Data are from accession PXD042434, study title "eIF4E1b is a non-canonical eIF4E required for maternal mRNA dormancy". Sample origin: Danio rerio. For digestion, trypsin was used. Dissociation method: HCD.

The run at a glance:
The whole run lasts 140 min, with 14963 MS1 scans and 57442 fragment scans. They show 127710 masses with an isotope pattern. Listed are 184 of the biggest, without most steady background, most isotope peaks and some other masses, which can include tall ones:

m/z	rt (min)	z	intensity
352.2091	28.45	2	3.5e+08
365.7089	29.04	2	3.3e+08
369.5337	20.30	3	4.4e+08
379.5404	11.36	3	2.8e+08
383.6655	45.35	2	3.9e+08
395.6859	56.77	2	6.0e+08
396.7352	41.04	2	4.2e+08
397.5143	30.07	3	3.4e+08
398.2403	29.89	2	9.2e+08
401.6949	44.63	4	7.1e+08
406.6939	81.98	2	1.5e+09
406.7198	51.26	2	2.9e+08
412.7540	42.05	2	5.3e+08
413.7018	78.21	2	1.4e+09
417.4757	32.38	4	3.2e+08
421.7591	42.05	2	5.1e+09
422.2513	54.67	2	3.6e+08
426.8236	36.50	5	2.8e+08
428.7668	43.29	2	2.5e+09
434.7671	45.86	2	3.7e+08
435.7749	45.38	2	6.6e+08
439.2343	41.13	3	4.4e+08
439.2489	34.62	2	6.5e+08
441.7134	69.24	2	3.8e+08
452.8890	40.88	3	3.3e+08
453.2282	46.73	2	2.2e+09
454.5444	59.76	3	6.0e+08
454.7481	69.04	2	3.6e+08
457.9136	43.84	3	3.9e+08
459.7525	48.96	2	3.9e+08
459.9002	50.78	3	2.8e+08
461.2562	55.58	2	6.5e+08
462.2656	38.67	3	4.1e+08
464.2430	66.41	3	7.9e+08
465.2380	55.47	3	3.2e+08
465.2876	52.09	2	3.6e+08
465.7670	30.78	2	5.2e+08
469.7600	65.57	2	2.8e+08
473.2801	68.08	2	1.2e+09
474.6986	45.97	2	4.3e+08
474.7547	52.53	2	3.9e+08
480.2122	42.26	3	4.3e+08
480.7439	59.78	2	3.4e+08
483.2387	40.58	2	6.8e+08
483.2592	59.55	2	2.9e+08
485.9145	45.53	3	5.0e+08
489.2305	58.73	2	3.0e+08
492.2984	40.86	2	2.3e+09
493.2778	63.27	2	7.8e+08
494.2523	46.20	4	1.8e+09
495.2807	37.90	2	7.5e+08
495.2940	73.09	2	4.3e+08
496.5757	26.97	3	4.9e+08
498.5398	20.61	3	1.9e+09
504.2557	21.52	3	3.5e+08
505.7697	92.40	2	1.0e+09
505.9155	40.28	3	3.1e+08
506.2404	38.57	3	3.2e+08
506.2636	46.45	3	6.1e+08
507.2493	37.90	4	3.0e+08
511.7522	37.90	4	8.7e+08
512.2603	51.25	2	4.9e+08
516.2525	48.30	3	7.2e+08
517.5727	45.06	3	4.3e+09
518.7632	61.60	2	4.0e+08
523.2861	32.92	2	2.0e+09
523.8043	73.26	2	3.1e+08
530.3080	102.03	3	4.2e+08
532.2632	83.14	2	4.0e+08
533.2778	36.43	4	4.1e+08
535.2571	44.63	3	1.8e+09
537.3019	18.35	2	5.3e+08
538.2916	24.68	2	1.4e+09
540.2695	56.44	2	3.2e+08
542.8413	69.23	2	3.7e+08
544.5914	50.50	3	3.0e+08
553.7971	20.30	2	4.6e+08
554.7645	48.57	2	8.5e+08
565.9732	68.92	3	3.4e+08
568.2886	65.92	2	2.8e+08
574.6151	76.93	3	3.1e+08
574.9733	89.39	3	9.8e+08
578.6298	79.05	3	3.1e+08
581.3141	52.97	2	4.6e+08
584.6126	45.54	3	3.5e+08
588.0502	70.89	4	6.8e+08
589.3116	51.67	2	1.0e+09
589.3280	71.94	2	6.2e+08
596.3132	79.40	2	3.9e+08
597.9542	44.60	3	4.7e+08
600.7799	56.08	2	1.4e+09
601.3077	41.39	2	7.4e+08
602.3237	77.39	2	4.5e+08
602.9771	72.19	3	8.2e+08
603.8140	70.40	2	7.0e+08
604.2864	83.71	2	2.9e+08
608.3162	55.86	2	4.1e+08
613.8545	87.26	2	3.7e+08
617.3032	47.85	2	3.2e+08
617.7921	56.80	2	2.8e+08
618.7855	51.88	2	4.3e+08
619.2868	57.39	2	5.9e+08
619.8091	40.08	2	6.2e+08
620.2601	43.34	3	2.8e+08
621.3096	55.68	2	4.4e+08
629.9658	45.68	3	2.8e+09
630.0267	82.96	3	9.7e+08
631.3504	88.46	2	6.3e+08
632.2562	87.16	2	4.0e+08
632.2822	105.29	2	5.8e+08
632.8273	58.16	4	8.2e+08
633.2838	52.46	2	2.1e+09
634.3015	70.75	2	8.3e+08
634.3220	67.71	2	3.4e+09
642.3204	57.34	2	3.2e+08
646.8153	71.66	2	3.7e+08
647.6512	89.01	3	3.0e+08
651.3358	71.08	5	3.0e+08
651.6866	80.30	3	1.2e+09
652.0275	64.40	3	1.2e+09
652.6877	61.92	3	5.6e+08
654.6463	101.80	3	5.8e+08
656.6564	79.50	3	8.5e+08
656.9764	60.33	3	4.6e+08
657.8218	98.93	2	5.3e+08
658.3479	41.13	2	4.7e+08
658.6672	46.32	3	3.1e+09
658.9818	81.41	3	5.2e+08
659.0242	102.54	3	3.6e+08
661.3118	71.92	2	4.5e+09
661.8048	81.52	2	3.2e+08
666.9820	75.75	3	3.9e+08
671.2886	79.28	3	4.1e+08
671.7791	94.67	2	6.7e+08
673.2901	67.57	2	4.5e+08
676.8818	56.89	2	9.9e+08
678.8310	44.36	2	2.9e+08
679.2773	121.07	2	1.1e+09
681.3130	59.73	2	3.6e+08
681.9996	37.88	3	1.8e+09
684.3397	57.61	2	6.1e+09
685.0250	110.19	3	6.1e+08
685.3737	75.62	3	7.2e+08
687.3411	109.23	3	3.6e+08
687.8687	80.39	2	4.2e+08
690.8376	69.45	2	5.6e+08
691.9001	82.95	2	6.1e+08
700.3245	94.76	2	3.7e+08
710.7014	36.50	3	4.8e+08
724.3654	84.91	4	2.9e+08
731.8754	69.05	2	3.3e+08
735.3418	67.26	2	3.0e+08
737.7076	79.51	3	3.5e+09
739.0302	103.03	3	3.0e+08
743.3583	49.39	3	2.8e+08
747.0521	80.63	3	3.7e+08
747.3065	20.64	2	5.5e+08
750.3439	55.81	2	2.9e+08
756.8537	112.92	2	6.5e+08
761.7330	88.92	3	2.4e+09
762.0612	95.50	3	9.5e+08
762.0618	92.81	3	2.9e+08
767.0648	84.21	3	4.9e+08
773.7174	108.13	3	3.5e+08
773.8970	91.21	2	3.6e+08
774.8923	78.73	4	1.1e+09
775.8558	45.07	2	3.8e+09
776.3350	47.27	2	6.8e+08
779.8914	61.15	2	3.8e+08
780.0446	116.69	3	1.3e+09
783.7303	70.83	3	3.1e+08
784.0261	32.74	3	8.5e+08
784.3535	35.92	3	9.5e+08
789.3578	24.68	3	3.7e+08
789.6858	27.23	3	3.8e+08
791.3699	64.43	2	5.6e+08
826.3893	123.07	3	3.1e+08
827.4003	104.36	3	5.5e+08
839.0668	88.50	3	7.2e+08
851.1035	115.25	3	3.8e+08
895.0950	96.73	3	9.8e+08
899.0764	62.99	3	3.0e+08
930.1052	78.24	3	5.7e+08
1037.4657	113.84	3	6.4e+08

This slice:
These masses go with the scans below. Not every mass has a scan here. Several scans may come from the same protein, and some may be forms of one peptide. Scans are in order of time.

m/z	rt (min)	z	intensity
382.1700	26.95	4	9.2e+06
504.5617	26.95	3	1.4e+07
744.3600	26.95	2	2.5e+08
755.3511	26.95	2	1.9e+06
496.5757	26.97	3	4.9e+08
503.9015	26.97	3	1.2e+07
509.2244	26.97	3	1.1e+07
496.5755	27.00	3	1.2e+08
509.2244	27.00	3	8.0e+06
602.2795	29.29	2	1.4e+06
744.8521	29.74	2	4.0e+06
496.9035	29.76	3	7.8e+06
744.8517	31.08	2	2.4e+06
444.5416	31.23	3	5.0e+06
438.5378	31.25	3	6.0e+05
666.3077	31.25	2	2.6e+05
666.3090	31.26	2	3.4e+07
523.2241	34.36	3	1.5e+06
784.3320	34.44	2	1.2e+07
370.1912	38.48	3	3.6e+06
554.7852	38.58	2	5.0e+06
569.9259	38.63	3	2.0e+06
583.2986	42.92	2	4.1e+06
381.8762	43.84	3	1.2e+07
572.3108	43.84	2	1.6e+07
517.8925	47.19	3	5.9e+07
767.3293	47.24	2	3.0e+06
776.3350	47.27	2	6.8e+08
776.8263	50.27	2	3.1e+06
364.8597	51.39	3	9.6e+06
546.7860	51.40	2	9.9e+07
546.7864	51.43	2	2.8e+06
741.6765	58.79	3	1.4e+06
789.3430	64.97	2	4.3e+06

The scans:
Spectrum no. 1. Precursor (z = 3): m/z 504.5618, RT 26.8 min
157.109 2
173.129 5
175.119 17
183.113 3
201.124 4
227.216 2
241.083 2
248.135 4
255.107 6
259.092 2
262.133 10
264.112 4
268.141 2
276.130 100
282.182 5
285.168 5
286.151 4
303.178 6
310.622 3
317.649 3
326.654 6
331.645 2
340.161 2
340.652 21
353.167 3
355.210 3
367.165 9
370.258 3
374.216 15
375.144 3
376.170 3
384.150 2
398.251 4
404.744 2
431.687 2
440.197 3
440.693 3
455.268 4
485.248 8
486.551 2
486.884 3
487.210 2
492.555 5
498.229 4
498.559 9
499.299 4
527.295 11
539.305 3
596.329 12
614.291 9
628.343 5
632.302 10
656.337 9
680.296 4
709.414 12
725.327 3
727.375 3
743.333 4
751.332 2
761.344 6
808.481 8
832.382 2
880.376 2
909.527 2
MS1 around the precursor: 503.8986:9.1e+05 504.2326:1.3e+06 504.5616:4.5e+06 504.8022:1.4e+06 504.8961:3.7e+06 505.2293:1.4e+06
Ions assigned: 157.109 (y1-H2O) | 175.119 (y1) | 241.083 (int(EE-H2O)) | 259.092 (int(EE)) | 268.141 (b2-NH3) | 276.130 (b4 2+) | 285.168 (b2) | 286.151 (y2-NH3) | 303.178 (y2) | 331.645 (b5-H2O 2+) | 340.652 (b5 2+) | 367.165 (b6-H2O 2+) | 370.258 (a3) | 374.216 (y3) | 376.170 (b6 2+) | 398.251 (b3) | 431.687 (b7-H2O 2+) | 440.693 (b7 2+) | 485.248 (y4-H2O) | 498.559 (prec-H2O 3+) | 614.291 (y5-H2O) | 632.302 (y5) | 680.296 (b5) | 743.333 (y6-H2O) | 751.332 (b6) | 761.344 (y6) | 832.382 (y7) | 880.376 (b7)
Match: RQLEEAEEEAQR, carrying an aluminium ion in place of three protons (+23.958 Da) at an undetermined site
Certainty: 0.90

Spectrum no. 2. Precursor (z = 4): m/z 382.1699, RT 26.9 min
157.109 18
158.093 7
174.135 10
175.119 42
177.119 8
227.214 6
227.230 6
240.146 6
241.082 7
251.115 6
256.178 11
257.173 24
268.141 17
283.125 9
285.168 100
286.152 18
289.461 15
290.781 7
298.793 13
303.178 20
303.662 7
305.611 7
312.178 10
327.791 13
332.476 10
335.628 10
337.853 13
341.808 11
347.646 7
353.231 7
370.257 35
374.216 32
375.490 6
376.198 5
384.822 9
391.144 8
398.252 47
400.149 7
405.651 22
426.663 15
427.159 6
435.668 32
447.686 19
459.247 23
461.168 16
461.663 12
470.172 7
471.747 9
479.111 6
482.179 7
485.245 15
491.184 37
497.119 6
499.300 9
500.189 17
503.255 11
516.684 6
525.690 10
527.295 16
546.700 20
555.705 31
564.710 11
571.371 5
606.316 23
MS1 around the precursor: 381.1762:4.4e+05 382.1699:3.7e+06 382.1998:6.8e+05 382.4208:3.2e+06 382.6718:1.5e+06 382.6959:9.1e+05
Relative to scan 1, this peptide measures about 13.99 Da heavier. Shared peaks include that scan's b2, b3, y1, y2 and y3.
Ions assigned: 157.109 (y1-H2O) | 158.093 (y1-NH3) | 175.119 (y1) | 257.173 (a2) | 268.141 (b2-NH3) | 285.168 (b2) | 286.152 (y2-NH3) | 303.178 (y2) | 335.628 (y5 2+) | 370.257 (a3) | 374.216 (y3) | 391.144 (y6-H2O 2+) | 398.252 (b3) | 400.149 (y6 2+) | 426.663 (y7-H2O 2+) | 427.159 (y7-NH3 2+) | 435.668 (y7 2+) | 485.245 (y4-H2O) | 491.184 (y8-H2O 2+) | 497.119 (int(EAEE[Cation:Ca])) | 499.300 (a4) | 500.189 (y8 2+) | 503.255 (y4) | 527.295 (b4) | 555.705 (y9-H2O 2+) | 564.710 (y9 2+)
Match: RQLEEAEEEAQR plus a calcium ion in place of two protons (+37.947 Da), site not determined
Certainty: 0.90

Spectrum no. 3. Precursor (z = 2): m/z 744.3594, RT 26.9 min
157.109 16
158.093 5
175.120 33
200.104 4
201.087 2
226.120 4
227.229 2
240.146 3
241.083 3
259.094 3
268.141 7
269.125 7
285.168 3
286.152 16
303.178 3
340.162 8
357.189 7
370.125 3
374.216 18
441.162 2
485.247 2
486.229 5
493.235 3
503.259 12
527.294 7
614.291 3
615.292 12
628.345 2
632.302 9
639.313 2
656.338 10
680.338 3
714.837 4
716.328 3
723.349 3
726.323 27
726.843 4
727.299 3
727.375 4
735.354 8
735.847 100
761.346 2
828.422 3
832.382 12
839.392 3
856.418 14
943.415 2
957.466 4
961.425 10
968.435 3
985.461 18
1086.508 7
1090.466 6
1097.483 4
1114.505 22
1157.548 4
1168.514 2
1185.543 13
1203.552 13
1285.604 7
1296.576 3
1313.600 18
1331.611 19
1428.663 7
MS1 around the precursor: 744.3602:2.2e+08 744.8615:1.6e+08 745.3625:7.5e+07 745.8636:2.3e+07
Relative to scan 1, the neutral mass is about 23.96 Da lighter. The peaks in common include that scan's b2, y1, y2, y3, y5, y6 and y7. Shifted by that mass: that scan's b5 to 656.338, b6 to 727.375, b7 to 856.418.
Ions assigned: 157.109 (y1-H2O) | 158.093 (y1-NH3) | 175.120 (y1) | 200.104 (int(AQ)) | 201.087 (int(EA)) | 241.083 (int(EE-H2O)) | 259.094 (int(EE)) | 268.141 (b2-NH3) | 285.168 (b2) | 286.152 (y2-NH3) | 303.178 (y2) | 357.189 (y3-NH3) | 374.216 (y3) | 485.247 (y4-H2O) | 486.229 (y4-NH3) | 493.235 (b8 2+) | 503.259 (y4) | 527.294 (b4) | 614.291 (y5-H2O) | 628.345 (a5) | 632.302 (y5) | 639.313 (b5-NH3) | 656.338 (b5) | 727.375 (b6) | 735.354 (prec-H2O 2+) | 735.847 (prec-NH3 2+) | 761.346 (y6) | 828.422 (a7) | 832.382 (y7) | 839.392 (b7-NH3) | 856.418 (b7) | 943.415 (y8-H2O) | 957.466 (a8) | 961.425 (y8) | 968.435 (b8-NH3) | 985.461 (b8) | 1086.508 (a9) | 1090.466 (y9) | 1097.483 (b9-NH3) | 1114.505 (b9) | 1157.548 (a10) | 1168.514 (b10-NH3) | 1185.543 (b10) | 1203.552 (y10) | 1285.604 (a11) | 1296.576 (b11-NH3) | 1313.600 (b11) | 1331.611 (y11)
Match: RQLEEAEEEAQR
Certainty: 0.99

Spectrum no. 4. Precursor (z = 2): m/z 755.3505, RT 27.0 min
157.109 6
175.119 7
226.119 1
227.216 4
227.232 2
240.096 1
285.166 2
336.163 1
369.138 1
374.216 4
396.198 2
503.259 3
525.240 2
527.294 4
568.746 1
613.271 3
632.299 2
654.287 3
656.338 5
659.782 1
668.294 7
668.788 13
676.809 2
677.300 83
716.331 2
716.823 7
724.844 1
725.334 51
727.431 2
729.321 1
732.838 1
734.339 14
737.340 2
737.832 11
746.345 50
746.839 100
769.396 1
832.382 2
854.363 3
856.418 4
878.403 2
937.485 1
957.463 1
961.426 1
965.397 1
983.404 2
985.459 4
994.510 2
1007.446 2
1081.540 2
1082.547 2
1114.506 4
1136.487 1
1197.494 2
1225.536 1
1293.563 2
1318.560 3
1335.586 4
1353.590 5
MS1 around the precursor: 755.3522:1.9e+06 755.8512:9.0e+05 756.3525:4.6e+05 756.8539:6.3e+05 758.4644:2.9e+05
Compared with scan 3, this peptide measures about 21.98 Da heavier. Shared peaks include that scan's b2, b4, b5, b7, b8, y1 and y3. Shifted by that mass: that scan's b9 to 1136.487, b11 to 1335.586, y4 to 525.240, y5 to 654.287, y7 to 854.363.
Ions assigned: 157.109 (y1-H2O) | 175.119 (y1) | 285.166 (b2) | 374.216 (y3) | 525.240 (y4) | 527.294 (b4) | 568.746 (b9 2+) | 613.271 (y10 2+) | 654.287 (y5) | 656.338 (b5) | 659.782 (b11-NH3 2+) | 668.294 (b11 2+) | 668.788 (y11-NH3 2+) | 677.300 (y11 2+) | 746.345 (prec-H2O 2+) | 746.839 (prec-NH3 2+) | 854.363 (y7) | 856.418 (b7) | 957.463 (a8) | 965.397 (y8-H2O) | 983.404 (y8) | 985.459 (b8) | 1136.487 (b9) | 1225.536 (y10) | 1318.560 (b11-NH3) | 1335.586 (b11) | 1353.590 (y11)
Match: RQLEEAEEEAQR + a sodium ion in place of a proton (+21.982 Da) (site open)
Certainty: 0.90

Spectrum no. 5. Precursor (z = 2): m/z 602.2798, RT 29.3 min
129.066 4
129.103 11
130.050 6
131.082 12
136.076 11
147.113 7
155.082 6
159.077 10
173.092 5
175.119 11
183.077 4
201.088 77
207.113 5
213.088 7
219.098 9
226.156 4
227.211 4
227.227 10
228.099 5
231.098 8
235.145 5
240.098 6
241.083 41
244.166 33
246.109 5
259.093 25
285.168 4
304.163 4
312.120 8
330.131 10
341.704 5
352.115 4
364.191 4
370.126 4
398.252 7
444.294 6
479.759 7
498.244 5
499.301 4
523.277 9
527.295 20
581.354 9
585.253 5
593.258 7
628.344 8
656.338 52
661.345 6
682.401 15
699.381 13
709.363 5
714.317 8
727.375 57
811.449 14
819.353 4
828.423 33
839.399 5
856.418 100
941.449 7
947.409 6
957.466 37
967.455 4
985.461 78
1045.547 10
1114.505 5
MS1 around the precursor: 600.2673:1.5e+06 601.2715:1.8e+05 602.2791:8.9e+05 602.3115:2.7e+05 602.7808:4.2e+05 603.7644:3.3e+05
Against scan 3, this peptide measures about 284.16 Da lighter. Recurring here: scan 3's b2, b4, b5, b6, b7, b8 and b9. Moved by the same mass: that scan's y4 to 219.098 (y2 here).
Ions assigned: 201.088 (y2-H2O) | 219.098 (y2) | 231.098 (int(EE-CO)) | 241.083 (int(EE-H2O)) | 259.093 (int(EE)) | 285.168 (b2) | 330.131 (y3-H2O) | 364.191 (b6 2+) | 398.252 (b3) | 499.301 (a4) | 527.295 (b4) | 628.344 (a5) | 656.338 (b5) | 699.381 (a6) | 709.363 (b6-H2O) | 727.375 (b6) | 828.423 (a7) | 839.399 (b7-NH3) | 856.418 (b7) | 957.466 (a8) | 967.455 (b8-H2O) | 985.461 (b8) | 1114.505 (b9)
Match: RQLEEAEEEA
Certainty: 0.99

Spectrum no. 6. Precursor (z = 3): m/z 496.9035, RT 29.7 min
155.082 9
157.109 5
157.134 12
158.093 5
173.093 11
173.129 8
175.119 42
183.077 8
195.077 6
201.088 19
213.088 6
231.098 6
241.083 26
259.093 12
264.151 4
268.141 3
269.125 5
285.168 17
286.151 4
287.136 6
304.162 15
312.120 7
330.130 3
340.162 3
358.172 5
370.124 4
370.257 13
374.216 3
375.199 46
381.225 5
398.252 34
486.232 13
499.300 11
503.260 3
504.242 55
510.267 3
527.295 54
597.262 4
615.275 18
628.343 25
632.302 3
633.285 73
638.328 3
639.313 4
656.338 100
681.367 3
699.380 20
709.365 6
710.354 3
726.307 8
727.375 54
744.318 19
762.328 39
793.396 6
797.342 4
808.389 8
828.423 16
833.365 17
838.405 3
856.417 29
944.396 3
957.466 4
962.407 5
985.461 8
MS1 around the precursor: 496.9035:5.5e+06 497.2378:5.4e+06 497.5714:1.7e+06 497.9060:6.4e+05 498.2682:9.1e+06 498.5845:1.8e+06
Relative to scan 3, the neutral mass is about 0.98 Da heavier. Shared peaks include scan 3's b2, b4, b5, b6, b7, b8 and y1. Moved by the same mass: that scan's y2 to 304.162, y3 to 375.199, y4 to 504.242, y5 to 633.285, y6 to 762.328.
Ions assigned: 157.109 (y1-H2O) | 158.093 (y1-NH3) | 173.093 (int(EA-CO)) | 175.119 (y1) | 183.077 (int(EA-H2O)) | 201.088 (int(EA)) | 231.098 (int(EE-CO)) | 241.083 (int(EE-H2O)) | 259.093 (int(EE)) | 264.151 (b4 2+) | 268.141 (b2-NH3) | 285.168 (b2) | 286.151 (y2-H2O) | 287.136 (y2-NH3) | 304.162 (y2) | 312.120 (int(EEA-H2O)) | 330.130 (int(EEA)) | 358.172 (y3-NH3) | 370.257 (a3) | 375.199 (y3) | 381.225 (b3-NH3) | 398.252 (b3) | 486.232 (y4-H2O) | 499.300 (a4) | 504.242 (y4) | 510.267 (b4-NH3) | 527.295 (b4) | 615.275 (y5-H2O) | 628.343 (a5) | 633.285 (y5) | 638.328 (b5-H2O) | 639.313 (b5-NH3) | 656.338 (b5) | 699.380 (a6) | 709.365 (b6-H2O) | 710.354 (b6-NH3) | 727.375 (b6) | 744.318 (y6-H2O) | 762.328 (y6) | 828.423 (a7) | 833.365 (y7) | 838.405 (b7-H2O) | 856.417 (b7) | 944.396 (y8-H2O) | 957.466 (a8) | 962.407 (y8) | 985.461 (b8)
Match: RQLEEAEEEAQ[Deamidated]R
Certainty: 0.99

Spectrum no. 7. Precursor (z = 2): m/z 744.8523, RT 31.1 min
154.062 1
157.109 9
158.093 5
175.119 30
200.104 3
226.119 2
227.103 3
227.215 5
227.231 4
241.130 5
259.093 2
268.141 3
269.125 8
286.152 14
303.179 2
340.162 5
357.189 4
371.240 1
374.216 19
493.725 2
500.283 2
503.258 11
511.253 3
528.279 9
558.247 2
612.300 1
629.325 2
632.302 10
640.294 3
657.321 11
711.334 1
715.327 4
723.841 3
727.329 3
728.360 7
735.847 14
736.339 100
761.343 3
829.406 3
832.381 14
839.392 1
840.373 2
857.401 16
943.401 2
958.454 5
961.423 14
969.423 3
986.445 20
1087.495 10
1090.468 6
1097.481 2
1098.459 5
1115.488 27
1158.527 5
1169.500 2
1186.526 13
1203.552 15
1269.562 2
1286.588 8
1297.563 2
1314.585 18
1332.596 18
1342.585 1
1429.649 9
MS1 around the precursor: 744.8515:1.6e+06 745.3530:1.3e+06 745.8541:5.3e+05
Relative to scan 3, the neutral mass is about 0.99 Da heavier. Recurring here: that scan's y3, y4, y5, y6, y7, y8, y9 and y10. Moved by the same mass: that scan's b2 to 286.152, b4 to 528.279, b5 to 657.321, b6 to 728.360, b7 to 857.401.
Ions assigned: 157.109 (y1-H2O) | 158.093 (y1-NH3) | 175.119 (y1) | 200.104 (int(AQ)) | 259.093 (int(EE)) | 268.141 (b2-H2O) | 269.125 (b2-NH3) | 286.152 (b2) | 303.179 (y2) | 357.189 (y3-NH3) | 371.240 (a3) | 374.216 (y3) | 493.725 (b8 2+) | 500.283 (a4) | 503.258 (y4) | 511.253 (b4-NH3) | 528.279 (b4) | 558.247 (b9 2+) | 629.325 (a5) | 632.302 (y5) | 640.294 (b5-NH3) | 657.321 (b5) | 711.334 (b6-NH3) | 728.360 (b6) | 735.847 (prec-H2O 2+) | 736.339 (prec-NH3 2+) | 761.343 (y6) | 829.406 (a7) | 832.381 (y7) | 839.392 (b7-H2O) | 840.373 (b7-NH3) | 857.401 (b7) | 958.454 (a8) | 961.423 (y8) | 969.423 (b8-NH3) | 986.445 (b8) | 1087.495 (a9) | 1090.468 (y9) | 1097.481 (b9-H2O) | 1098.459 (b9-NH3) | 1115.488 (b9) | 1158.527 (a10) | 1169.500 (b10-NH3) | 1186.526 (b10) | 1203.552 (y10) | 1286.588 (a11) | 1297.563 (b11-NH3) | 1314.585 (b11) | 1332.596 (y11)
Match: RQ[Deamidated]LEEAEEEAQR
Certainty: 0.99

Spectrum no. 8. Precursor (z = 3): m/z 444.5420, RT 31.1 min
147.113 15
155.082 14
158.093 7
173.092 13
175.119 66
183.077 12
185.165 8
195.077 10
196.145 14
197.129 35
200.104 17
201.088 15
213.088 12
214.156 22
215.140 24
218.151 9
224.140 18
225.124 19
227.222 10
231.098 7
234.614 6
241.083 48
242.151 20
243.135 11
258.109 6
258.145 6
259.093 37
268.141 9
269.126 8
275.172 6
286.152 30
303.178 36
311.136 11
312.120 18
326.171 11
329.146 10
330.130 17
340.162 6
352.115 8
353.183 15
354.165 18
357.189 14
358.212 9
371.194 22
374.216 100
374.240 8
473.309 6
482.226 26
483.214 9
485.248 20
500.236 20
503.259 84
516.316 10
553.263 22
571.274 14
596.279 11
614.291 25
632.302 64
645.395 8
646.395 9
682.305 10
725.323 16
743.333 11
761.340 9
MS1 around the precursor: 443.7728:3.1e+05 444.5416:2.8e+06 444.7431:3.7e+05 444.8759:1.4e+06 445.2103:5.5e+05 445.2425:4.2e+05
Relative to scan 3, this peptide measures about 156.10 Da lighter. Shared peaks include that scan's y1, y2, y3, y4, y5 and y6. Shifted by that mass: scan 3's b4 to 371.194 (b3 here), b5 to 500.236 (b4 here), b6 to 571.274 (b5 here).
Ions assigned: 158.093 (y1-NH3) | 173.092 (int(EA-CO)) | 175.119 (y1) | 183.077 (int(EA-H2O)) | 200.104 (int(AQ)) | 201.088 (int(EA)) | 214.156 (a2) | 215.140 (int(LE-CO)) | 224.140 (b2-H2O) | 225.124 (b2-NH3) | 231.098 (int(EE-CO)) | 241.083 (int(EE-H2O)) | 242.151 (b2) | 243.135 (int(LE)) | 259.093 (int(EE)) | 286.152 (y2-NH3) | 303.178 (y2) | 311.136 (int(EAQ-H2O)) | 312.120 (int(EEA-H2O)) | 329.146 (int(EAQ)) | 330.130 (int(EEA)) | 353.183 (b3-H2O) | 354.165 (b3-NH3) | 357.189 (y3-NH3) | 371.194 (b3) | 374.216 (y3) | 482.226 (b4-H2O) | 483.214 (b4-NH3) | 485.248 (y4-H2O) | 500.236 (b4) | 503.259 (y4) | 553.263 (b5-H2O) | 571.274 (b5) | 614.291 (y5-H2O) | 632.302 (y5) | 682.305 (b6-H2O) | 743.333 (y6-H2O) | 761.340 (y6)
Match: QLEEAEEEAQR
Certainty: 0.99

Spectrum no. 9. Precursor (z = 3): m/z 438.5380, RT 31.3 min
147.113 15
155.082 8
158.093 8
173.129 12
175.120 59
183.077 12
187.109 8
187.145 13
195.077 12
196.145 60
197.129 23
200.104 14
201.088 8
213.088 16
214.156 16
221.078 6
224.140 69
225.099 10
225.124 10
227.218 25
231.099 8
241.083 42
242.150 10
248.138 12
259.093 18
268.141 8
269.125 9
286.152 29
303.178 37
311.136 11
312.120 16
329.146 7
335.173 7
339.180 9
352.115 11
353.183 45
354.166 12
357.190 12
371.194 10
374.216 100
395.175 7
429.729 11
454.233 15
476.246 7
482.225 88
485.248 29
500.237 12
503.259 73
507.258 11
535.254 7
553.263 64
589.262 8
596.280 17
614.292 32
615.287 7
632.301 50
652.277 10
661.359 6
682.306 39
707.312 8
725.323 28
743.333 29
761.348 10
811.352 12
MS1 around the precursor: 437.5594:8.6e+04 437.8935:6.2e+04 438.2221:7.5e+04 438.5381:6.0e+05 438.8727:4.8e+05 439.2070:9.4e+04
Ions assigned: -
Match: unidentified

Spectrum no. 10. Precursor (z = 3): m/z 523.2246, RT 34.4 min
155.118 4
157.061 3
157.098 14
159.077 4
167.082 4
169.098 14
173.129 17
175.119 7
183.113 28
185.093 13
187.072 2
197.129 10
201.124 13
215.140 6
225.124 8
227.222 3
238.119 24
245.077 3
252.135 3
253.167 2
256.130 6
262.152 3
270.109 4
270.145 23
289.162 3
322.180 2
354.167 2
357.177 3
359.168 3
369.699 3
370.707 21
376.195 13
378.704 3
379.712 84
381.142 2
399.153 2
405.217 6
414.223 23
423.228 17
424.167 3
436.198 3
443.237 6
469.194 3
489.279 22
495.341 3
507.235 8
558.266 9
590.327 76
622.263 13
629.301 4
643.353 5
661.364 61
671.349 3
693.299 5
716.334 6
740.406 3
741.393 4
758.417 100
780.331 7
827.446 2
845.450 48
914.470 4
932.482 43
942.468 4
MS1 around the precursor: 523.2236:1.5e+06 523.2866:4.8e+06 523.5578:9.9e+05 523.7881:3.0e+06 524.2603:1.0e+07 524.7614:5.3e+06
Ions assigned: 175.119 (y1) | 215.140 (a2) | 225.124 (b2-H2O) | 289.162 (y2) | 354.167 (b3-H2O) | 436.198 (y3) | 443.237 (y4-CH4SO) | 469.194 (b4-H2O) | 507.235 (y4) | 558.266 (y5-CH4SO) | 622.263 (y5) | 629.301 (y6-CH4SO) | 693.299 (y6) | 716.334 (y7-CH4SO) | 780.331 (y7)
Match: ELEDATESADAM[Oxidation]NR
Certainty: 0.90
Probably mixed in: LSSPATLNSR (2+), giving 201.124 (b2) | 262.152 (y2) | 376.195 (y3) | 489.279 (y4) | 590.327 (y5) | 661.364 (y6) | 758.417 (y7) | 845.450 (y8) | 932.482 (y9)

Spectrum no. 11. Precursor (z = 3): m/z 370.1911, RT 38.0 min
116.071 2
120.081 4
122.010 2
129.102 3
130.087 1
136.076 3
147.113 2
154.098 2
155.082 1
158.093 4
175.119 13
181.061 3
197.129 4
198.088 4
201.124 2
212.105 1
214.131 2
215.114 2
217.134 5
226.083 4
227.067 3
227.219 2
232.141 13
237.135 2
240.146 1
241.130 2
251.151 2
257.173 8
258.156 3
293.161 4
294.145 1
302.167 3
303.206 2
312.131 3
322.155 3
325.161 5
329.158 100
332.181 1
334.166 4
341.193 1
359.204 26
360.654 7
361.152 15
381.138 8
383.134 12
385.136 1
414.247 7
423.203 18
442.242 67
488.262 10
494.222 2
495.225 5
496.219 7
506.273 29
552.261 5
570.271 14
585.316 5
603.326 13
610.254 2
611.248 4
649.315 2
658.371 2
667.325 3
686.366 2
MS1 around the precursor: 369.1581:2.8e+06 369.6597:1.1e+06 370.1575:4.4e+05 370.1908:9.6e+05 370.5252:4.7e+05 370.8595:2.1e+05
Ions assigned: 120.081 (immonium F) | 158.093 (y1-NH3) | 175.119 (y1) | 212.105 (y3 2+) | 214.131 (b2) | 258.156 (y2-CH4SO) | 302.167 (y5-CH4SO 2+) | 312.131 (b3-NH3) | 322.155 (y2) | 325.161 (y5-H2O 2+) | 329.158 (b3) | 334.166 (y5 2+) | 359.204 (y3-CH4SO) | 414.247 (a4) | 423.203 (y3) | 442.242 (b4) | 506.273 (y4-CH4SO) | 552.261 (y4-H2O) | 570.271 (y4) | 603.326 (y5-CH4SO) | 649.315 (y5-H2O) | 658.371 (a6) | 667.325 (y5) | 686.366 (b6)
Match: RGDLPFTM[Oxidation]R
Certainty: 0.99

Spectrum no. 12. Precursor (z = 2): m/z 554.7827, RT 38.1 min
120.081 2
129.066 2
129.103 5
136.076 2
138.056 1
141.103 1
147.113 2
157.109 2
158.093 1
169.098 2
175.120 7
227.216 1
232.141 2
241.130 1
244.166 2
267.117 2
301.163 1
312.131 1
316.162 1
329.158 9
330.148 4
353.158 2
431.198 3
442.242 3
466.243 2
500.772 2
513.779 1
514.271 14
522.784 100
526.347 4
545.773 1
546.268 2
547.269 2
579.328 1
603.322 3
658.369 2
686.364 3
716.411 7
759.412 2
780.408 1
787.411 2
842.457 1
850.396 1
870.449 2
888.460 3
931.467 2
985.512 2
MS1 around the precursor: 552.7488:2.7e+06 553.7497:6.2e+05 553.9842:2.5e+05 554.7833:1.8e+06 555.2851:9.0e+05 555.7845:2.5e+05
The same neutral mass as scan 11, at another charge and at about the same time. Shared peaks include scan 11's b3, b4, b6 and y1.
Ions assigned: 120.081 (immonium F) | 157.109 (y1-H2O) | 158.093 (y1-NH3) | 175.120 (y1) | 301.163 (a3) | 312.131 (b3-NH3) | 329.158 (b3) | 442.242 (b4) | 522.784 (prec-CH4SO 2+) | 545.773 (prec-H2O 2+) | 546.268 (prec-NH3 2+) | 603.322 (y5-CH4SO) | 658.369 (a6) | 686.364 (b6) | 716.411 (y6-CH4SO) | 759.412 (a7) | 780.408 (y6) | 787.411 (b7) | 870.449 (b8-CH4SO) | 888.460 (y8-CH4SO)
Match: RGDLPFTM[Oxidation]R
Certainty: 0.99

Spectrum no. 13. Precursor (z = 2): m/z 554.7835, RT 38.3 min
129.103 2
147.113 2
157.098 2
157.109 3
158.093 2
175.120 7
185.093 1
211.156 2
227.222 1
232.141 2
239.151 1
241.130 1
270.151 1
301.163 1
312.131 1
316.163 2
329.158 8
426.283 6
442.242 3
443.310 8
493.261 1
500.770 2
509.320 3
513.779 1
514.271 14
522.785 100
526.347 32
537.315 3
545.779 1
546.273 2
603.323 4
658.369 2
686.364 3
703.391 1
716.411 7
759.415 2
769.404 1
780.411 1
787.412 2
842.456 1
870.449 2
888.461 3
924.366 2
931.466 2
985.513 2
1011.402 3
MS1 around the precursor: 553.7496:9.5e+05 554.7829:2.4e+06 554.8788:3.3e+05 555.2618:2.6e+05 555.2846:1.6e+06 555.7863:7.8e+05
Same neutral mass as scan 11, at another charge and at about the same time. Recurring here: that scan's b3, b4, b6 and y1.
Ions assigned: 157.109 (y1-H2O) | 158.093 (y1-NH3) | 175.120 (y1) | 270.151 (b5 2+) | 301.163 (a3) | 312.131 (b3-NH3) | 329.158 (b3) | 442.242 (b4) | 522.785 (prec-CH4SO 2+) | 545.779 (prec-H2O 2+) | 546.273 (prec-NH3 2+) | 603.323 (y5-CH4SO) | 658.369 (a6) | 686.364 (b6) | 716.411 (y6-CH4SO) | 759.415 (a7) | 769.404 (b7-H2O) | 780.411 (y6) | 787.412 (b7) | 870.449 (b8-CH4SO) | 888.461 (y8-CH4SO)
Match: RGDLPFTM[Oxidation]R
Certainty: 0.90

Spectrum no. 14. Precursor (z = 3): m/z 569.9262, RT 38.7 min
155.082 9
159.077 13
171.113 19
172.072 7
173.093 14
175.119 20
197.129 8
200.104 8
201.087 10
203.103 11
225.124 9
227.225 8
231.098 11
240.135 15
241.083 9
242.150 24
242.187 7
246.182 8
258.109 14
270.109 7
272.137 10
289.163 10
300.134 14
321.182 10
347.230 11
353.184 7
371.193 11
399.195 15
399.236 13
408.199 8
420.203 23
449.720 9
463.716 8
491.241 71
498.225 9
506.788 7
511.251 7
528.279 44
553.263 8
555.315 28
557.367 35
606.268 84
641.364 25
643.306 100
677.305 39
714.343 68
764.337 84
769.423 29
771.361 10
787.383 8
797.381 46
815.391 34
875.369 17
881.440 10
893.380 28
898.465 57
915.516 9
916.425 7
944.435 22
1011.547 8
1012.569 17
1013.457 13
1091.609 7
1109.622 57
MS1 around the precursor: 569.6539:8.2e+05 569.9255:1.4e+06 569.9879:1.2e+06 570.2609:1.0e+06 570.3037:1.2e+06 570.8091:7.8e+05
Ions assigned: 155.082 (int(AT-H2O)) | 159.077 (int(SA)) | 173.093 (int(AT)) | 175.119 (y1) | 203.103 (int(TE-CO)) | 231.098 (int(TE)) | 258.109 (int(ADA)) | 272.137 (y2-NH3) | 289.163 (y2) | 399.195 (b7-H2O 2+) | 399.236 (b3) | 408.199 (b7 2+) | 420.203 (y3) | 463.716 (b8-H2O 2+) | 491.241 (y4) | 511.251 (b4-NH3) | 528.279 (b4) | 606.268 (y5) | 643.306 (b5) | 677.305 (y6) | 714.343 (b6) | 764.337 (y7) | 797.381 (b7-H2O) | 815.391 (b7) | 875.369 (y8-H2O) | 893.380 (y8) | 944.435 (b8) | 1013.457 (b9-H2O)
Match: RELEDATESADAMNR
Certainty: 0.99

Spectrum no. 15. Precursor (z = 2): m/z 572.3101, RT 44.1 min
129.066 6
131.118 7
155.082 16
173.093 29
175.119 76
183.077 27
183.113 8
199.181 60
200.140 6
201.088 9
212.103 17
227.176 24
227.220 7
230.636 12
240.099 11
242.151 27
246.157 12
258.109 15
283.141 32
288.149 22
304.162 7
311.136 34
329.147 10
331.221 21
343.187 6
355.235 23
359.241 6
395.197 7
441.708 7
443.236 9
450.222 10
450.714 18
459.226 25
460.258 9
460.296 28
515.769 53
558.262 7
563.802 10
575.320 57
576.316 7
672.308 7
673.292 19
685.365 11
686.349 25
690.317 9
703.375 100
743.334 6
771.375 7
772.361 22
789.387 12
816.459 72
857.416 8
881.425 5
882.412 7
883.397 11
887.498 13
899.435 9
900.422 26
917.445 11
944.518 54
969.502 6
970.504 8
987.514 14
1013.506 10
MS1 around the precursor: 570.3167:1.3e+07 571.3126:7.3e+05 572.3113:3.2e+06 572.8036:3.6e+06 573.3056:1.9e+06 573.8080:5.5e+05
Ions assigned: 175.119 (y1) | 199.181 (a2) | 227.176 (b2) | 242.151 (int(LQ)) | 288.149 (y4 2+) | 331.221 (y2) | 355.235 (b3) | 395.197 (y6 2+) | 443.236 (y3-NH3) | 450.222 (y7-H2O 2+) | 450.714 (y7-NH3 2+) | 459.226 (y7 2+) | 515.769 (y8 2+) | 558.262 (y4-NH3) | 563.802 (prec-NH3 2+) | 672.308 (y5-H2O) | 673.292 (y5-NH3) | 690.317 (y5) | 771.375 (y6-H2O) | 772.361 (y6-NH3) | 789.387 (y6) | 899.435 (y7-H2O) | 900.422 (y7-NH3) | 917.445 (y7) | 969.502 (b8) | 1013.506 (y8-NH3)
Match: ILQVDDERR
Certainty: 0.99

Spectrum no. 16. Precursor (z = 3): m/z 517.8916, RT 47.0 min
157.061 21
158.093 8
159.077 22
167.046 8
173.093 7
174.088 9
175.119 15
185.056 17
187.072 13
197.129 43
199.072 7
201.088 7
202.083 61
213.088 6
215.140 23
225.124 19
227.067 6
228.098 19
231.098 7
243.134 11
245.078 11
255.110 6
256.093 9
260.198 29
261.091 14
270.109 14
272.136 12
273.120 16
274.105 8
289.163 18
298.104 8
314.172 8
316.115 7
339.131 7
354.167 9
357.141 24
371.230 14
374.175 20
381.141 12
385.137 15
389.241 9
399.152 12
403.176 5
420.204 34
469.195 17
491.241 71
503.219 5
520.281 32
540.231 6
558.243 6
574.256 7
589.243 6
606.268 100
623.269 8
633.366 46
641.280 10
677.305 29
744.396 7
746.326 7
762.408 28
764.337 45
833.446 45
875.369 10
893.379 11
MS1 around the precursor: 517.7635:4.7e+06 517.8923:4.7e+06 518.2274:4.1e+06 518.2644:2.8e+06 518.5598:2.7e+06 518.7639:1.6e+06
Compared with scan 10, this peptide measures about 16.00 Da lighter. Shared peaks include scan 10's y1 and y2. Moved by the same mass: scan 10's y3 to 420.204, y4 to 491.241, y5 to 606.268, y6 to 677.305, y7 to 764.337.
Ions assigned: 158.093 (y1-NH3) | 159.077 (int(SA)) | 173.093 (int(AT)) | 175.119 (y1) | 187.072 (int(DA)) | 213.088 (int(TE-H2O)) | 215.140 (a2) | 225.124 (b2-H2O) | 227.067 (int(ED-H2O)) | 231.098 (int(TE)) | 243.134 (b2) | 245.078 (int(ED)) | 256.093 (int(SAD-H2O)) | 272.136 (y2-NH3) | 274.105 (int(SAD)) | 289.163 (y2) | 298.104 (int(EDA-H2O)) | 316.115 (int(EDA)) | 354.167 (b3-H2O) | 403.176 (y3-NH3) | 420.204 (y3) | 469.195 (b4-H2O) | 491.241 (y4) | 540.231 (b5-H2O) | 558.243 (b5) | 589.243 (y5-NH3) | 606.268 (y5) | 641.280 (b6-H2O) | 677.305 (y6) | 746.326 (y7-H2O) | 764.337 (y7) | 875.369 (b8) | 893.379 (y8)
Match: ELEDATESADAMNR
Certainty: 0.99
Probably mixed in: SNAEIMEIK (2+), giving 202.083 (b2) | 260.198 (y2) | 273.120 (b3) | 389.241 (y3) | 520.281 (y4) | 633.366 (y5) | 762.408 (y6) | 833.446 (y7)

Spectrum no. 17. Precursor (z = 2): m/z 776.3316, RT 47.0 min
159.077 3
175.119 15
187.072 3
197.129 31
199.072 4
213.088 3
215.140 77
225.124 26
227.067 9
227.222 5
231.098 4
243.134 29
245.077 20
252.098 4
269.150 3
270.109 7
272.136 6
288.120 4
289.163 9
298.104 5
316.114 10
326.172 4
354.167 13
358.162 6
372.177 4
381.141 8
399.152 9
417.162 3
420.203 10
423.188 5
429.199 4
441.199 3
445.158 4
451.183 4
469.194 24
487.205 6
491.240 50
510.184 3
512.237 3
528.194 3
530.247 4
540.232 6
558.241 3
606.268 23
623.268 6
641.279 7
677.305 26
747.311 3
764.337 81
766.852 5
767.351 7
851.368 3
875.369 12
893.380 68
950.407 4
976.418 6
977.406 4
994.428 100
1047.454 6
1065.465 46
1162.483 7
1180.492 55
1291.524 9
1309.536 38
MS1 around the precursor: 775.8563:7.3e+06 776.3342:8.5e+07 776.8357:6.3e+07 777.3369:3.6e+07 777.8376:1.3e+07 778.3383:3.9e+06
The same neutral mass as scan 16, in a different charge state and at about the same time. Recurring here: scan 16's y1, y2, y3, y4, y5, y6, y7 and y8.
Ions assigned: 159.077 (int(SA)) | 175.119 (y1) | 187.072 (int(DA)) | 213.088 (int(TE-H2O)) | 215.140 (a2) | 225.124 (b2-H2O) | 227.067 (int(ED-H2O)) | 231.098 (int(TE)) | 243.134 (b2) | 245.077 (int(ED)) | 270.109 (int(DAT-H2O)) | 272.136 (y2-NH3) | 288.120 (int(DAT)) | 289.163 (y2) | 298.104 (int(EDA-H2O)) | 316.114 (int(EDA)) | 354.167 (b3-H2O) | 358.162 (int(LED)) | 372.177 (b3) | 417.162 (int(EDAT)) | 420.203 (y3) | 429.199 (int(LEDA)) | 469.194 (b4-H2O) | 487.205 (b4) | 491.240 (y4) | 530.247 (a5) | 540.232 (b5-H2O) | 558.241 (b5) | 606.268 (y5) | 641.279 (b6-H2O) | 677.305 (y6) | 747.311 (y7-NH3) | 764.337 (y7) | 875.369 (b8) | 893.380 (y8) | 976.418 (y9-H2O) | 977.406 (y9-NH3) | 994.428 (y9) | 1047.454 (y10-H2O) | 1065.465 (y10) | 1162.483 (y11-H2O) | 1180.492 (y11) | 1291.524 (y12-H2O) | 1309.536 (y12)
Match: ELEDATESADAMNR
Certainty: 0.99

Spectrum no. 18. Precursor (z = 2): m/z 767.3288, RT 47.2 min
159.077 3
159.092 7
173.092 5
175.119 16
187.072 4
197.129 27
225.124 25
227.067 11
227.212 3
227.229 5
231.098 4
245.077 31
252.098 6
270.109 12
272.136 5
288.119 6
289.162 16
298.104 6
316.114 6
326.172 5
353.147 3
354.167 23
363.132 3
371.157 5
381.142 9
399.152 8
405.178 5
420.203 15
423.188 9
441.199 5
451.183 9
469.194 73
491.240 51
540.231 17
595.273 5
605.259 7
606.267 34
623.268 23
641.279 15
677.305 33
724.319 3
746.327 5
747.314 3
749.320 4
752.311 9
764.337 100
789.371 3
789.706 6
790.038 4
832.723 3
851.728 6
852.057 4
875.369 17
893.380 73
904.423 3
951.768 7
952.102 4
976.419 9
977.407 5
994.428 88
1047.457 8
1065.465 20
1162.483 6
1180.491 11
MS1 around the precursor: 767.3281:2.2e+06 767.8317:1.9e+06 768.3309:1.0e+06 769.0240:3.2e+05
Ions assigned: 159.077 (int(SA)) | 173.092 (int(AT)) | 175.119 (y1) | 187.072 (int(DA)) | 197.129 (a2) | 225.124 (b2) | 227.067 (int(ED-H2O)) | 231.098 (int(TE)) | 245.077 (int(ED)) | 270.109 (int(DAT-H2O)) | 272.136 (y2-NH3) | 288.119 (int(DAT)) | 289.162 (y2) | 298.104 (int(EDA-H2O)) | 316.114 (int(EDA)) | 326.172 (a3) | 354.167 (b3) | 420.203 (y3) | 441.199 (a4) | 451.183 (b4-H2O) | 469.194 (b4) | 491.240 (y4) | 540.231 (b5) | 606.267 (y5) | 623.268 (b6-H2O) | 641.279 (b6) | 677.305 (y6) | 746.327 (y7-H2O) | 747.314 (y7-NH3) | 752.311 (b7-H2O) | 764.337 (y7) | 875.369 (y8-H2O) | 893.380 (y8) | 976.419 (y9-H2O) | 977.407 (y9-NH3) | 994.428 (y9) | 1047.457 (y10-H2O) | 1065.465 (y10) | 1162.483 (y11-H2O) | 1180.491 (y11)
Match: E[Dehydrated]LEDATESADAMNR
Certainty: 0.45
Next best: ELE[Dehydrated]DATESADAMNR - 0.35; ELED[Dehydrated]ATESADAMNR - 0.05

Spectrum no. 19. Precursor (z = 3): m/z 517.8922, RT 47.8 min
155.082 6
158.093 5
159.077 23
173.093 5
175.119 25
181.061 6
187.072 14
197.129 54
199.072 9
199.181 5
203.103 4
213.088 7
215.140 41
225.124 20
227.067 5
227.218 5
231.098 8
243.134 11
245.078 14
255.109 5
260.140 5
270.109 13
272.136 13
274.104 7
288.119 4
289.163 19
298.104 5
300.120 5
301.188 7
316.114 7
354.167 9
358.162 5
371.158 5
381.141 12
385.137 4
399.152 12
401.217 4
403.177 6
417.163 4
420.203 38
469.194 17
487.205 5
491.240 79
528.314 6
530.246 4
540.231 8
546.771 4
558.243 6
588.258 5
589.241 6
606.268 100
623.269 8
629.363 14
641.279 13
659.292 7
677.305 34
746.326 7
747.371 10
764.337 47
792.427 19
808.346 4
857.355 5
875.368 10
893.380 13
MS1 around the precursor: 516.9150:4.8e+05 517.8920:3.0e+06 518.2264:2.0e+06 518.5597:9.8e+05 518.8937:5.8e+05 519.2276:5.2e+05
The same precursor as scan 16. Recurring here: scan 16's y1, y2, y3, y4, y5, y6, y7 and y8.
Ions assigned: 155.082 (int(AT-H2O)) | 158.093 (y1-NH3) | 159.077 (int(SA)) | 173.093 (int(AT)) | 175.119 (y1) | 187.072 (int(DA)) | 203.103 (int(TE-CO)) | 213.088 (int(TE-H2O)) | 215.140 (a2) | 225.124 (b2-H2O) | 227.067 (int(ED-H2O)) | 231.098 (int(TE)) | 243.134 (b2) | 245.078 (int(ED)) | 270.109 (int(DAT-H2O)) | 272.136 (y2-NH3) | 274.104 (int(SAD)) | 288.119 (int(DAT)) | 289.163 (y2) | 298.104 (int(EDA-H2O)) | 316.114 (int(EDA)) | 354.167 (b3-H2O) | 358.162 (int(LED)) | 403.177 (y3-NH3) | 417.163 (int(EDAT)) | 420.203 (y3) | 469.194 (b4-H2O) | 487.205 (b4) | 491.240 (y4) | 530.246 (a5) | 540.231 (b5-H2O) | 558.243 (b5) | 588.258 (y5-H2O) | 589.241 (y5-NH3) | 606.268 (y5) | 641.279 (b6-H2O) | 659.292 (b6) | 677.305 (y6) | 746.326 (y7-H2O) | 764.337 (y7) | 857.355 (b8-H2O) | 875.368 (b8) | 893.380 (y8)
Match: ELEDATESADAMNR
Certainty: 0.99

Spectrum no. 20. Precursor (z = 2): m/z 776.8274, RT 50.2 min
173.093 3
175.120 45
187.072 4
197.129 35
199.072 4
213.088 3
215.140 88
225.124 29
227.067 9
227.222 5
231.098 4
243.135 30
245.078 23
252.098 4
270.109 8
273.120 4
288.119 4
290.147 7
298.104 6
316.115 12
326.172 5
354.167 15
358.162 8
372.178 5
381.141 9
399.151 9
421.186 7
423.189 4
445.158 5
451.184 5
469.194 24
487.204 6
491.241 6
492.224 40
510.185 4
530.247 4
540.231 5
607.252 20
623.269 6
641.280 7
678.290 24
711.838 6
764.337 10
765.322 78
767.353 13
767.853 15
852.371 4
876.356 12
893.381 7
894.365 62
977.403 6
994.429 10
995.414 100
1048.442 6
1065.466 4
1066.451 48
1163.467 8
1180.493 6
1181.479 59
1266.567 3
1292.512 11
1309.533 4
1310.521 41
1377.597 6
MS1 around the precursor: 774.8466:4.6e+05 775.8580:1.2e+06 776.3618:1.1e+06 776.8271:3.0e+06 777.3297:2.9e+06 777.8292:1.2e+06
Compared with scan 19, this peptide measures about 0.99 Da heavier. The peaks in common include that scan's b2, b4 and y1. Moved by the same mass: that scan's y2 to 290.147, y3 to 421.186, y4 to 492.224, y5 to 607.252, y6 to 678.290.
Ions assigned: 173.093 (int(AT)) | 175.120 (y1) | 187.072 (int(DA)) | 213.088 (int(TE-H2O)) | 215.140 (a2) | 225.124 (b2-H2O) | 227.067 (int(ED-H2O)) | 231.098 (int(TE)) | 243.135 (b2) | 245.078 (int(ED)) | 270.109 (int(DAT-H2O)) | 273.120 (y2-NH3) | 288.119 (int(DAT)) | 290.147 (y2) | 298.104 (int(EDA-H2O)) | 316.115 (int(EDA)) | 354.167 (b3-H2O) | 358.162 (int(LED)) | 372.178 (b3) | 421.186 (y3) | 469.194 (b4-H2O) | 487.204 (b4) | 492.224 (y4) | 540.231 (b5-H2O) | 607.252 (y5) | 641.280 (b6-H2O) | 678.290 (y6) | 765.322 (y7) | 876.356 (y8-H2O) | 894.365 (y8) | 977.403 (y9-H2O) | 995.414 (y9) | 1048.442 (y10-H2O) | 1066.451 (y10) | 1163.467 (y11-H2O) | 1181.479 (y11) | 1292.512 (y12-H2O) | 1310.521 (y12)
Match: ELEDATESADAMN[Deamidated]R
Certainty: 0.99

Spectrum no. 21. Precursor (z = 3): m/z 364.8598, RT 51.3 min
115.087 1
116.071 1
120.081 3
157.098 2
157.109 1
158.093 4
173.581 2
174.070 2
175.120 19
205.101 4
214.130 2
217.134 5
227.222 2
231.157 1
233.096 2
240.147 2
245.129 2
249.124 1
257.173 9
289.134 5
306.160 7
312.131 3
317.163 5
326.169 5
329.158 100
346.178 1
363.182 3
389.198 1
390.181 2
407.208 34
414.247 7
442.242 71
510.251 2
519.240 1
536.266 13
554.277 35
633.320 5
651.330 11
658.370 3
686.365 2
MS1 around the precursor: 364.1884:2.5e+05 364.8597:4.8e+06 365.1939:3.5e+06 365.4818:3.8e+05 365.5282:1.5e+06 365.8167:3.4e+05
Against scan 12, this peptide measures about 15.99 Da lighter. Recurring here: scan 12's b3, b4, b6 and y1.
Ions assigned: 120.081 (immonium F) | 157.109 (y1-H2O) | 158.093 (y1-NH3) | 175.120 (y1) | 205.101 (int(TM-CO)) | 214.130 (b2) | 217.134 (int(PF-CO)) | 233.096 (int(TM)) | 245.129 (int(PF)) | 249.124 (int(FT)) | 289.134 (y2-NH3) | 306.160 (y2) | 312.131 (b3-NH3) | 317.163 (y5-H2O 2+) | 326.169 (y5 2+) | 329.158 (b3) | 346.178 (int(PFT)) | 389.198 (y3-H2O) | 390.181 (y3-NH3) | 407.208 (y3) | 414.247 (a4) | 442.242 (b4) | 536.266 (y4-H2O) | 554.277 (y4) | 633.320 (y5-H2O) | 651.330 (y5) | 658.370 (a6) | 686.365 (b6)
Match: RGDLPFTMR
Certainty: 0.99

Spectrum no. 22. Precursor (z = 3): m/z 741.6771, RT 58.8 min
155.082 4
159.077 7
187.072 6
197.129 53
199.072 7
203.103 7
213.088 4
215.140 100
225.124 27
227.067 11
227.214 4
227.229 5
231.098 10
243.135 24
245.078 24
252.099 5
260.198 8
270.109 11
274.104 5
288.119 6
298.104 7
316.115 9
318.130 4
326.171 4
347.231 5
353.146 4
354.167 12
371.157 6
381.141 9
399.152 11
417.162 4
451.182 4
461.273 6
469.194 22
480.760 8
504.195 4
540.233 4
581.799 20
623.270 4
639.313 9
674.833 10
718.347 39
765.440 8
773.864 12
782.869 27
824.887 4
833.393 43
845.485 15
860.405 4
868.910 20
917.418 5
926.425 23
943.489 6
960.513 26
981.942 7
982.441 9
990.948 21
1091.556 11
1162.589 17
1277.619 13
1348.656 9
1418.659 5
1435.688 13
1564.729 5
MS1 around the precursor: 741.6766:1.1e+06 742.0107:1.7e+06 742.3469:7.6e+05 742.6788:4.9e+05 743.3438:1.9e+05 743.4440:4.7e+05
Compared with scan 20, the neutral mass is about 670.37 Da heavier. The peaks in common include scan 20's b2. Moved by the same mass: scan 20's y1 to 845.485 (y7 here), y2 to 960.513 (y8 here), y3 to 1091.556 (y9 here), y4 to 1162.589 (y10 here), y5 to 1277.619 (y11 here).
Ions assigned: 159.077 (int(SA)) | 187.072 (int(DA)) | 203.103 (int(TE-CO)) | 213.088 (int(TE-H2O)) | 215.140 (a2) | 225.124 (b2-H2O) | 227.067 (int(ED-H2O)) | 231.098 (int(TE)) | 243.135 (b2) | 245.078 (int(ED)) | 260.198 (y2) | 270.109 (int(DAT-H2O)) | 274.104 (int(SAD)) | 288.119 (int(DAT)) | 298.104 (int(EDA-H2O)) | 316.115 (int(EDA)) | 318.130 (int(TES)) | 347.231 (y3) | 354.167 (b3-H2O) | 417.162 (int(EDAT)) | 461.273 (y4) | 469.194 (b4-H2O) | 480.760 (y8 2+) | 540.233 (b5-H2O) | 581.799 (y10 2+) | 639.313 (y11 2+) | 674.833 (y12 2+) | 718.347 (y13 2+) | 773.864 (y14-H2O 2+) | 782.869 (y14 2+) | 824.887 (y15-NH3 2+) | 833.393 (y15 2+) | 845.485 (y7) | 860.405 (y16-NH3 2+) | 868.910 (y16 2+) | 917.418 (y17-H2O 2+) | 926.425 (y17 2+) | 943.489 (y8-NH3) | 960.513 (y8) | 981.942 (y18-H2O 2+) | 982.441 (y18-NH3 2+) | 990.948 (y18 2+) | 1091.556 (y9) | 1162.589 (y10) | 1277.619 (y11) | 1348.656 (y12) | 1418.659 (y13-NH3) | 1435.688 (y13) | 1564.729 (y14)
Match: ELEDATESADAMN[Deamidated]REVNSLK
Certainty: 0.98

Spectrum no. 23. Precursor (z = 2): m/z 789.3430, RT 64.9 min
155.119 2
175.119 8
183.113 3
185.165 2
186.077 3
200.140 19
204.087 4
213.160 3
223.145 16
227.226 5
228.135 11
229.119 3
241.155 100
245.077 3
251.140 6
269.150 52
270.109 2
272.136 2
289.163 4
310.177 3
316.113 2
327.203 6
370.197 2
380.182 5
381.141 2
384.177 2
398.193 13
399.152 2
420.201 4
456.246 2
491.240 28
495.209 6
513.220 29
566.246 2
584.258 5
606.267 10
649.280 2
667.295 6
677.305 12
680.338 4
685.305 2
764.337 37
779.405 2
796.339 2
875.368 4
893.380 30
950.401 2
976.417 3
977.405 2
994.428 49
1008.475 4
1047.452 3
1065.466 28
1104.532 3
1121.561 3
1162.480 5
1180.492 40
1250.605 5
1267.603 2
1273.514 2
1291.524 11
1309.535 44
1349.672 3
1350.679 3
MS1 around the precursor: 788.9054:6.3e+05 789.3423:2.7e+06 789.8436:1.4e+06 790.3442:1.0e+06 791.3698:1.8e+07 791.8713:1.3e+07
Against scan 19, this peptide measures about 26.02 Da heavier. Recurring here: that scan's y1, y2, y3, y4, y5, y6, y7 and y8. Moved by the same mass: that scan's b2 to 269.150, b4 to 513.220, b5 to 584.258, b6 to 685.305.
Ions assigned: 175.119 (y1) | 241.155 (a2) | 245.077 (int(ED)) | 251.140 (b2-H2O) | 269.150 (b2) | 272.136 (y2-NH3) | 289.163 (y2) | 316.113 (int(EDA)) | 370.197 (a3) | 380.182 (b3-H2O) | 398.193 (b3) | 420.201 (y3) | 491.240 (y4) | 495.209 (b4-H2O) | 513.220 (b4) | 566.246 (b5-H2O) | 584.258 (b5) | 606.267 (y5) | 667.295 (b6-H2O) | 677.305 (y6) | 685.305 (b6) | 764.337 (y7) | 796.339 (b7-H2O) | 875.368 (y8-H2O) | 893.380 (y8) | 976.417 (y9-H2O) | 977.405 (y9-NH3) | 994.428 (y9) | 1047.452 (y10-H2O) | 1065.466 (y10) | 1162.480 (y11-H2O) | 1180.492 (y11) | 1291.524 (y12-H2O) | 1309.535 (y12)
Match: [Delta:H(2)C(2)]-ELEDATESADAMNR
Certainty: 0.80

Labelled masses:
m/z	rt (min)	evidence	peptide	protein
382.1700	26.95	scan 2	RQLEEAEEEAQR with a calcium ion in place of two protons (+37.947 Da); the site is not settled	myh9b
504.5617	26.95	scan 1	RQLEEAEEEAQR, carrying an aluminium ion in place of three protons (+23.958 Da) at an undetermined site	myh9b
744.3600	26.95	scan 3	RQLEEAEEEAQR	myh9b
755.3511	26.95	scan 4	RQLEEAEEEAQR with a sodium ion in place of a proton (+21.982 Da) (unlocalised)	myh9b
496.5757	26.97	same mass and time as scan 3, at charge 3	RQLEEAEEEAQR	myh9b
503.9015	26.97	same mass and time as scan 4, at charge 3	RQLEEAEEEAQR plus a sodium ion in place of a proton (+21.982 Da), site not determined	myh9b
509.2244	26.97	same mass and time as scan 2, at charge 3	RQLEEAEEEAQR with a calcium ion in place of two protons (+37.947 Da) (unlocalised)	myh9b
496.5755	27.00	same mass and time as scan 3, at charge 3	RQLEEAEEEAQR	myh9b
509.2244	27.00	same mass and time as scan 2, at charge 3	RQLEEAEEEAQR plus a calcium ion in place of two protons (+37.947 Da), site not determined	myh9b
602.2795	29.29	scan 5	RQLEEAEEEA	myh9b
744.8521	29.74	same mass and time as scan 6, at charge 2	RQLEEAEEEAQ[Deamidated]R	myh9b
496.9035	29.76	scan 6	RQLEEAEEEAQ[Deamidated]R	myh9b
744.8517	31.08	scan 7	RQ[Deamidated]LEEAEEEAQR	myh9b
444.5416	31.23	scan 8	QLEEAEEEAQR	myh9b
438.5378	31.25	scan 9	unknown	-
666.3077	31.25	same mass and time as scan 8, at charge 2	QLEEAEEEAQR	myh9b
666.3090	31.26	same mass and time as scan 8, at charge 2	QLEEAEEEAQR	myh9b
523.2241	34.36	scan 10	ELEDATESADAM[Oxidation]NR	myh9b
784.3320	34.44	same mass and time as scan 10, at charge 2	ELEDATESADAM[Oxidation]NR	myh9b
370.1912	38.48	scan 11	RGDLPFTM[Oxidation]R	myh9b
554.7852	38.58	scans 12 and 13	RGDLPFTM[Oxidation]R	myh9b
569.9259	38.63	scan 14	RELEDATESADAMNR	myh9b
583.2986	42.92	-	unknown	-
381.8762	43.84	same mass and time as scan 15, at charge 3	ILQVDDERR	myh9b
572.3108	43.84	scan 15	ILQVDDERR	myh9b
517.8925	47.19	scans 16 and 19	ELEDATESADAMNR	myh9b
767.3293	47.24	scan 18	E[Dehydrated]LEDATESADAMNR (site uncertain)	myh9b
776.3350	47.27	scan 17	ELEDATESADAMNR	myh9b
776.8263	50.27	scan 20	ELEDATESADAMN[Deamidated]R	myh9b
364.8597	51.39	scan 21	RGDLPFTMR	myh9b
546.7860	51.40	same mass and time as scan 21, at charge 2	RGDLPFTMR	myh9b
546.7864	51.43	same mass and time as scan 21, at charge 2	RGDLPFTMR	myh9b
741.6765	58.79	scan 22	ELEDATESADAMN[Deamidated]REVNSLK	myh9b
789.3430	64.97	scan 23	[Delta:H(2)C(2)]-ELEDATESADAMNR (uncertain)	myh9b, if the peptide is right

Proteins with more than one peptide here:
- Scans 1, 2, 3, 4, 5, 6, 7, 8, 10, 11, 12, 13, 14, 15, 16, 17, 18, 19, 20, 21 and 22: 8 peptides of Myosin-9 isoform X1 (myh9b, A0AC58J082). These scans cover residues 1851-1859, 1880-1891, 1901-1921 and 1926-1934 of its 1960 residues. Scan 23 may belong here too.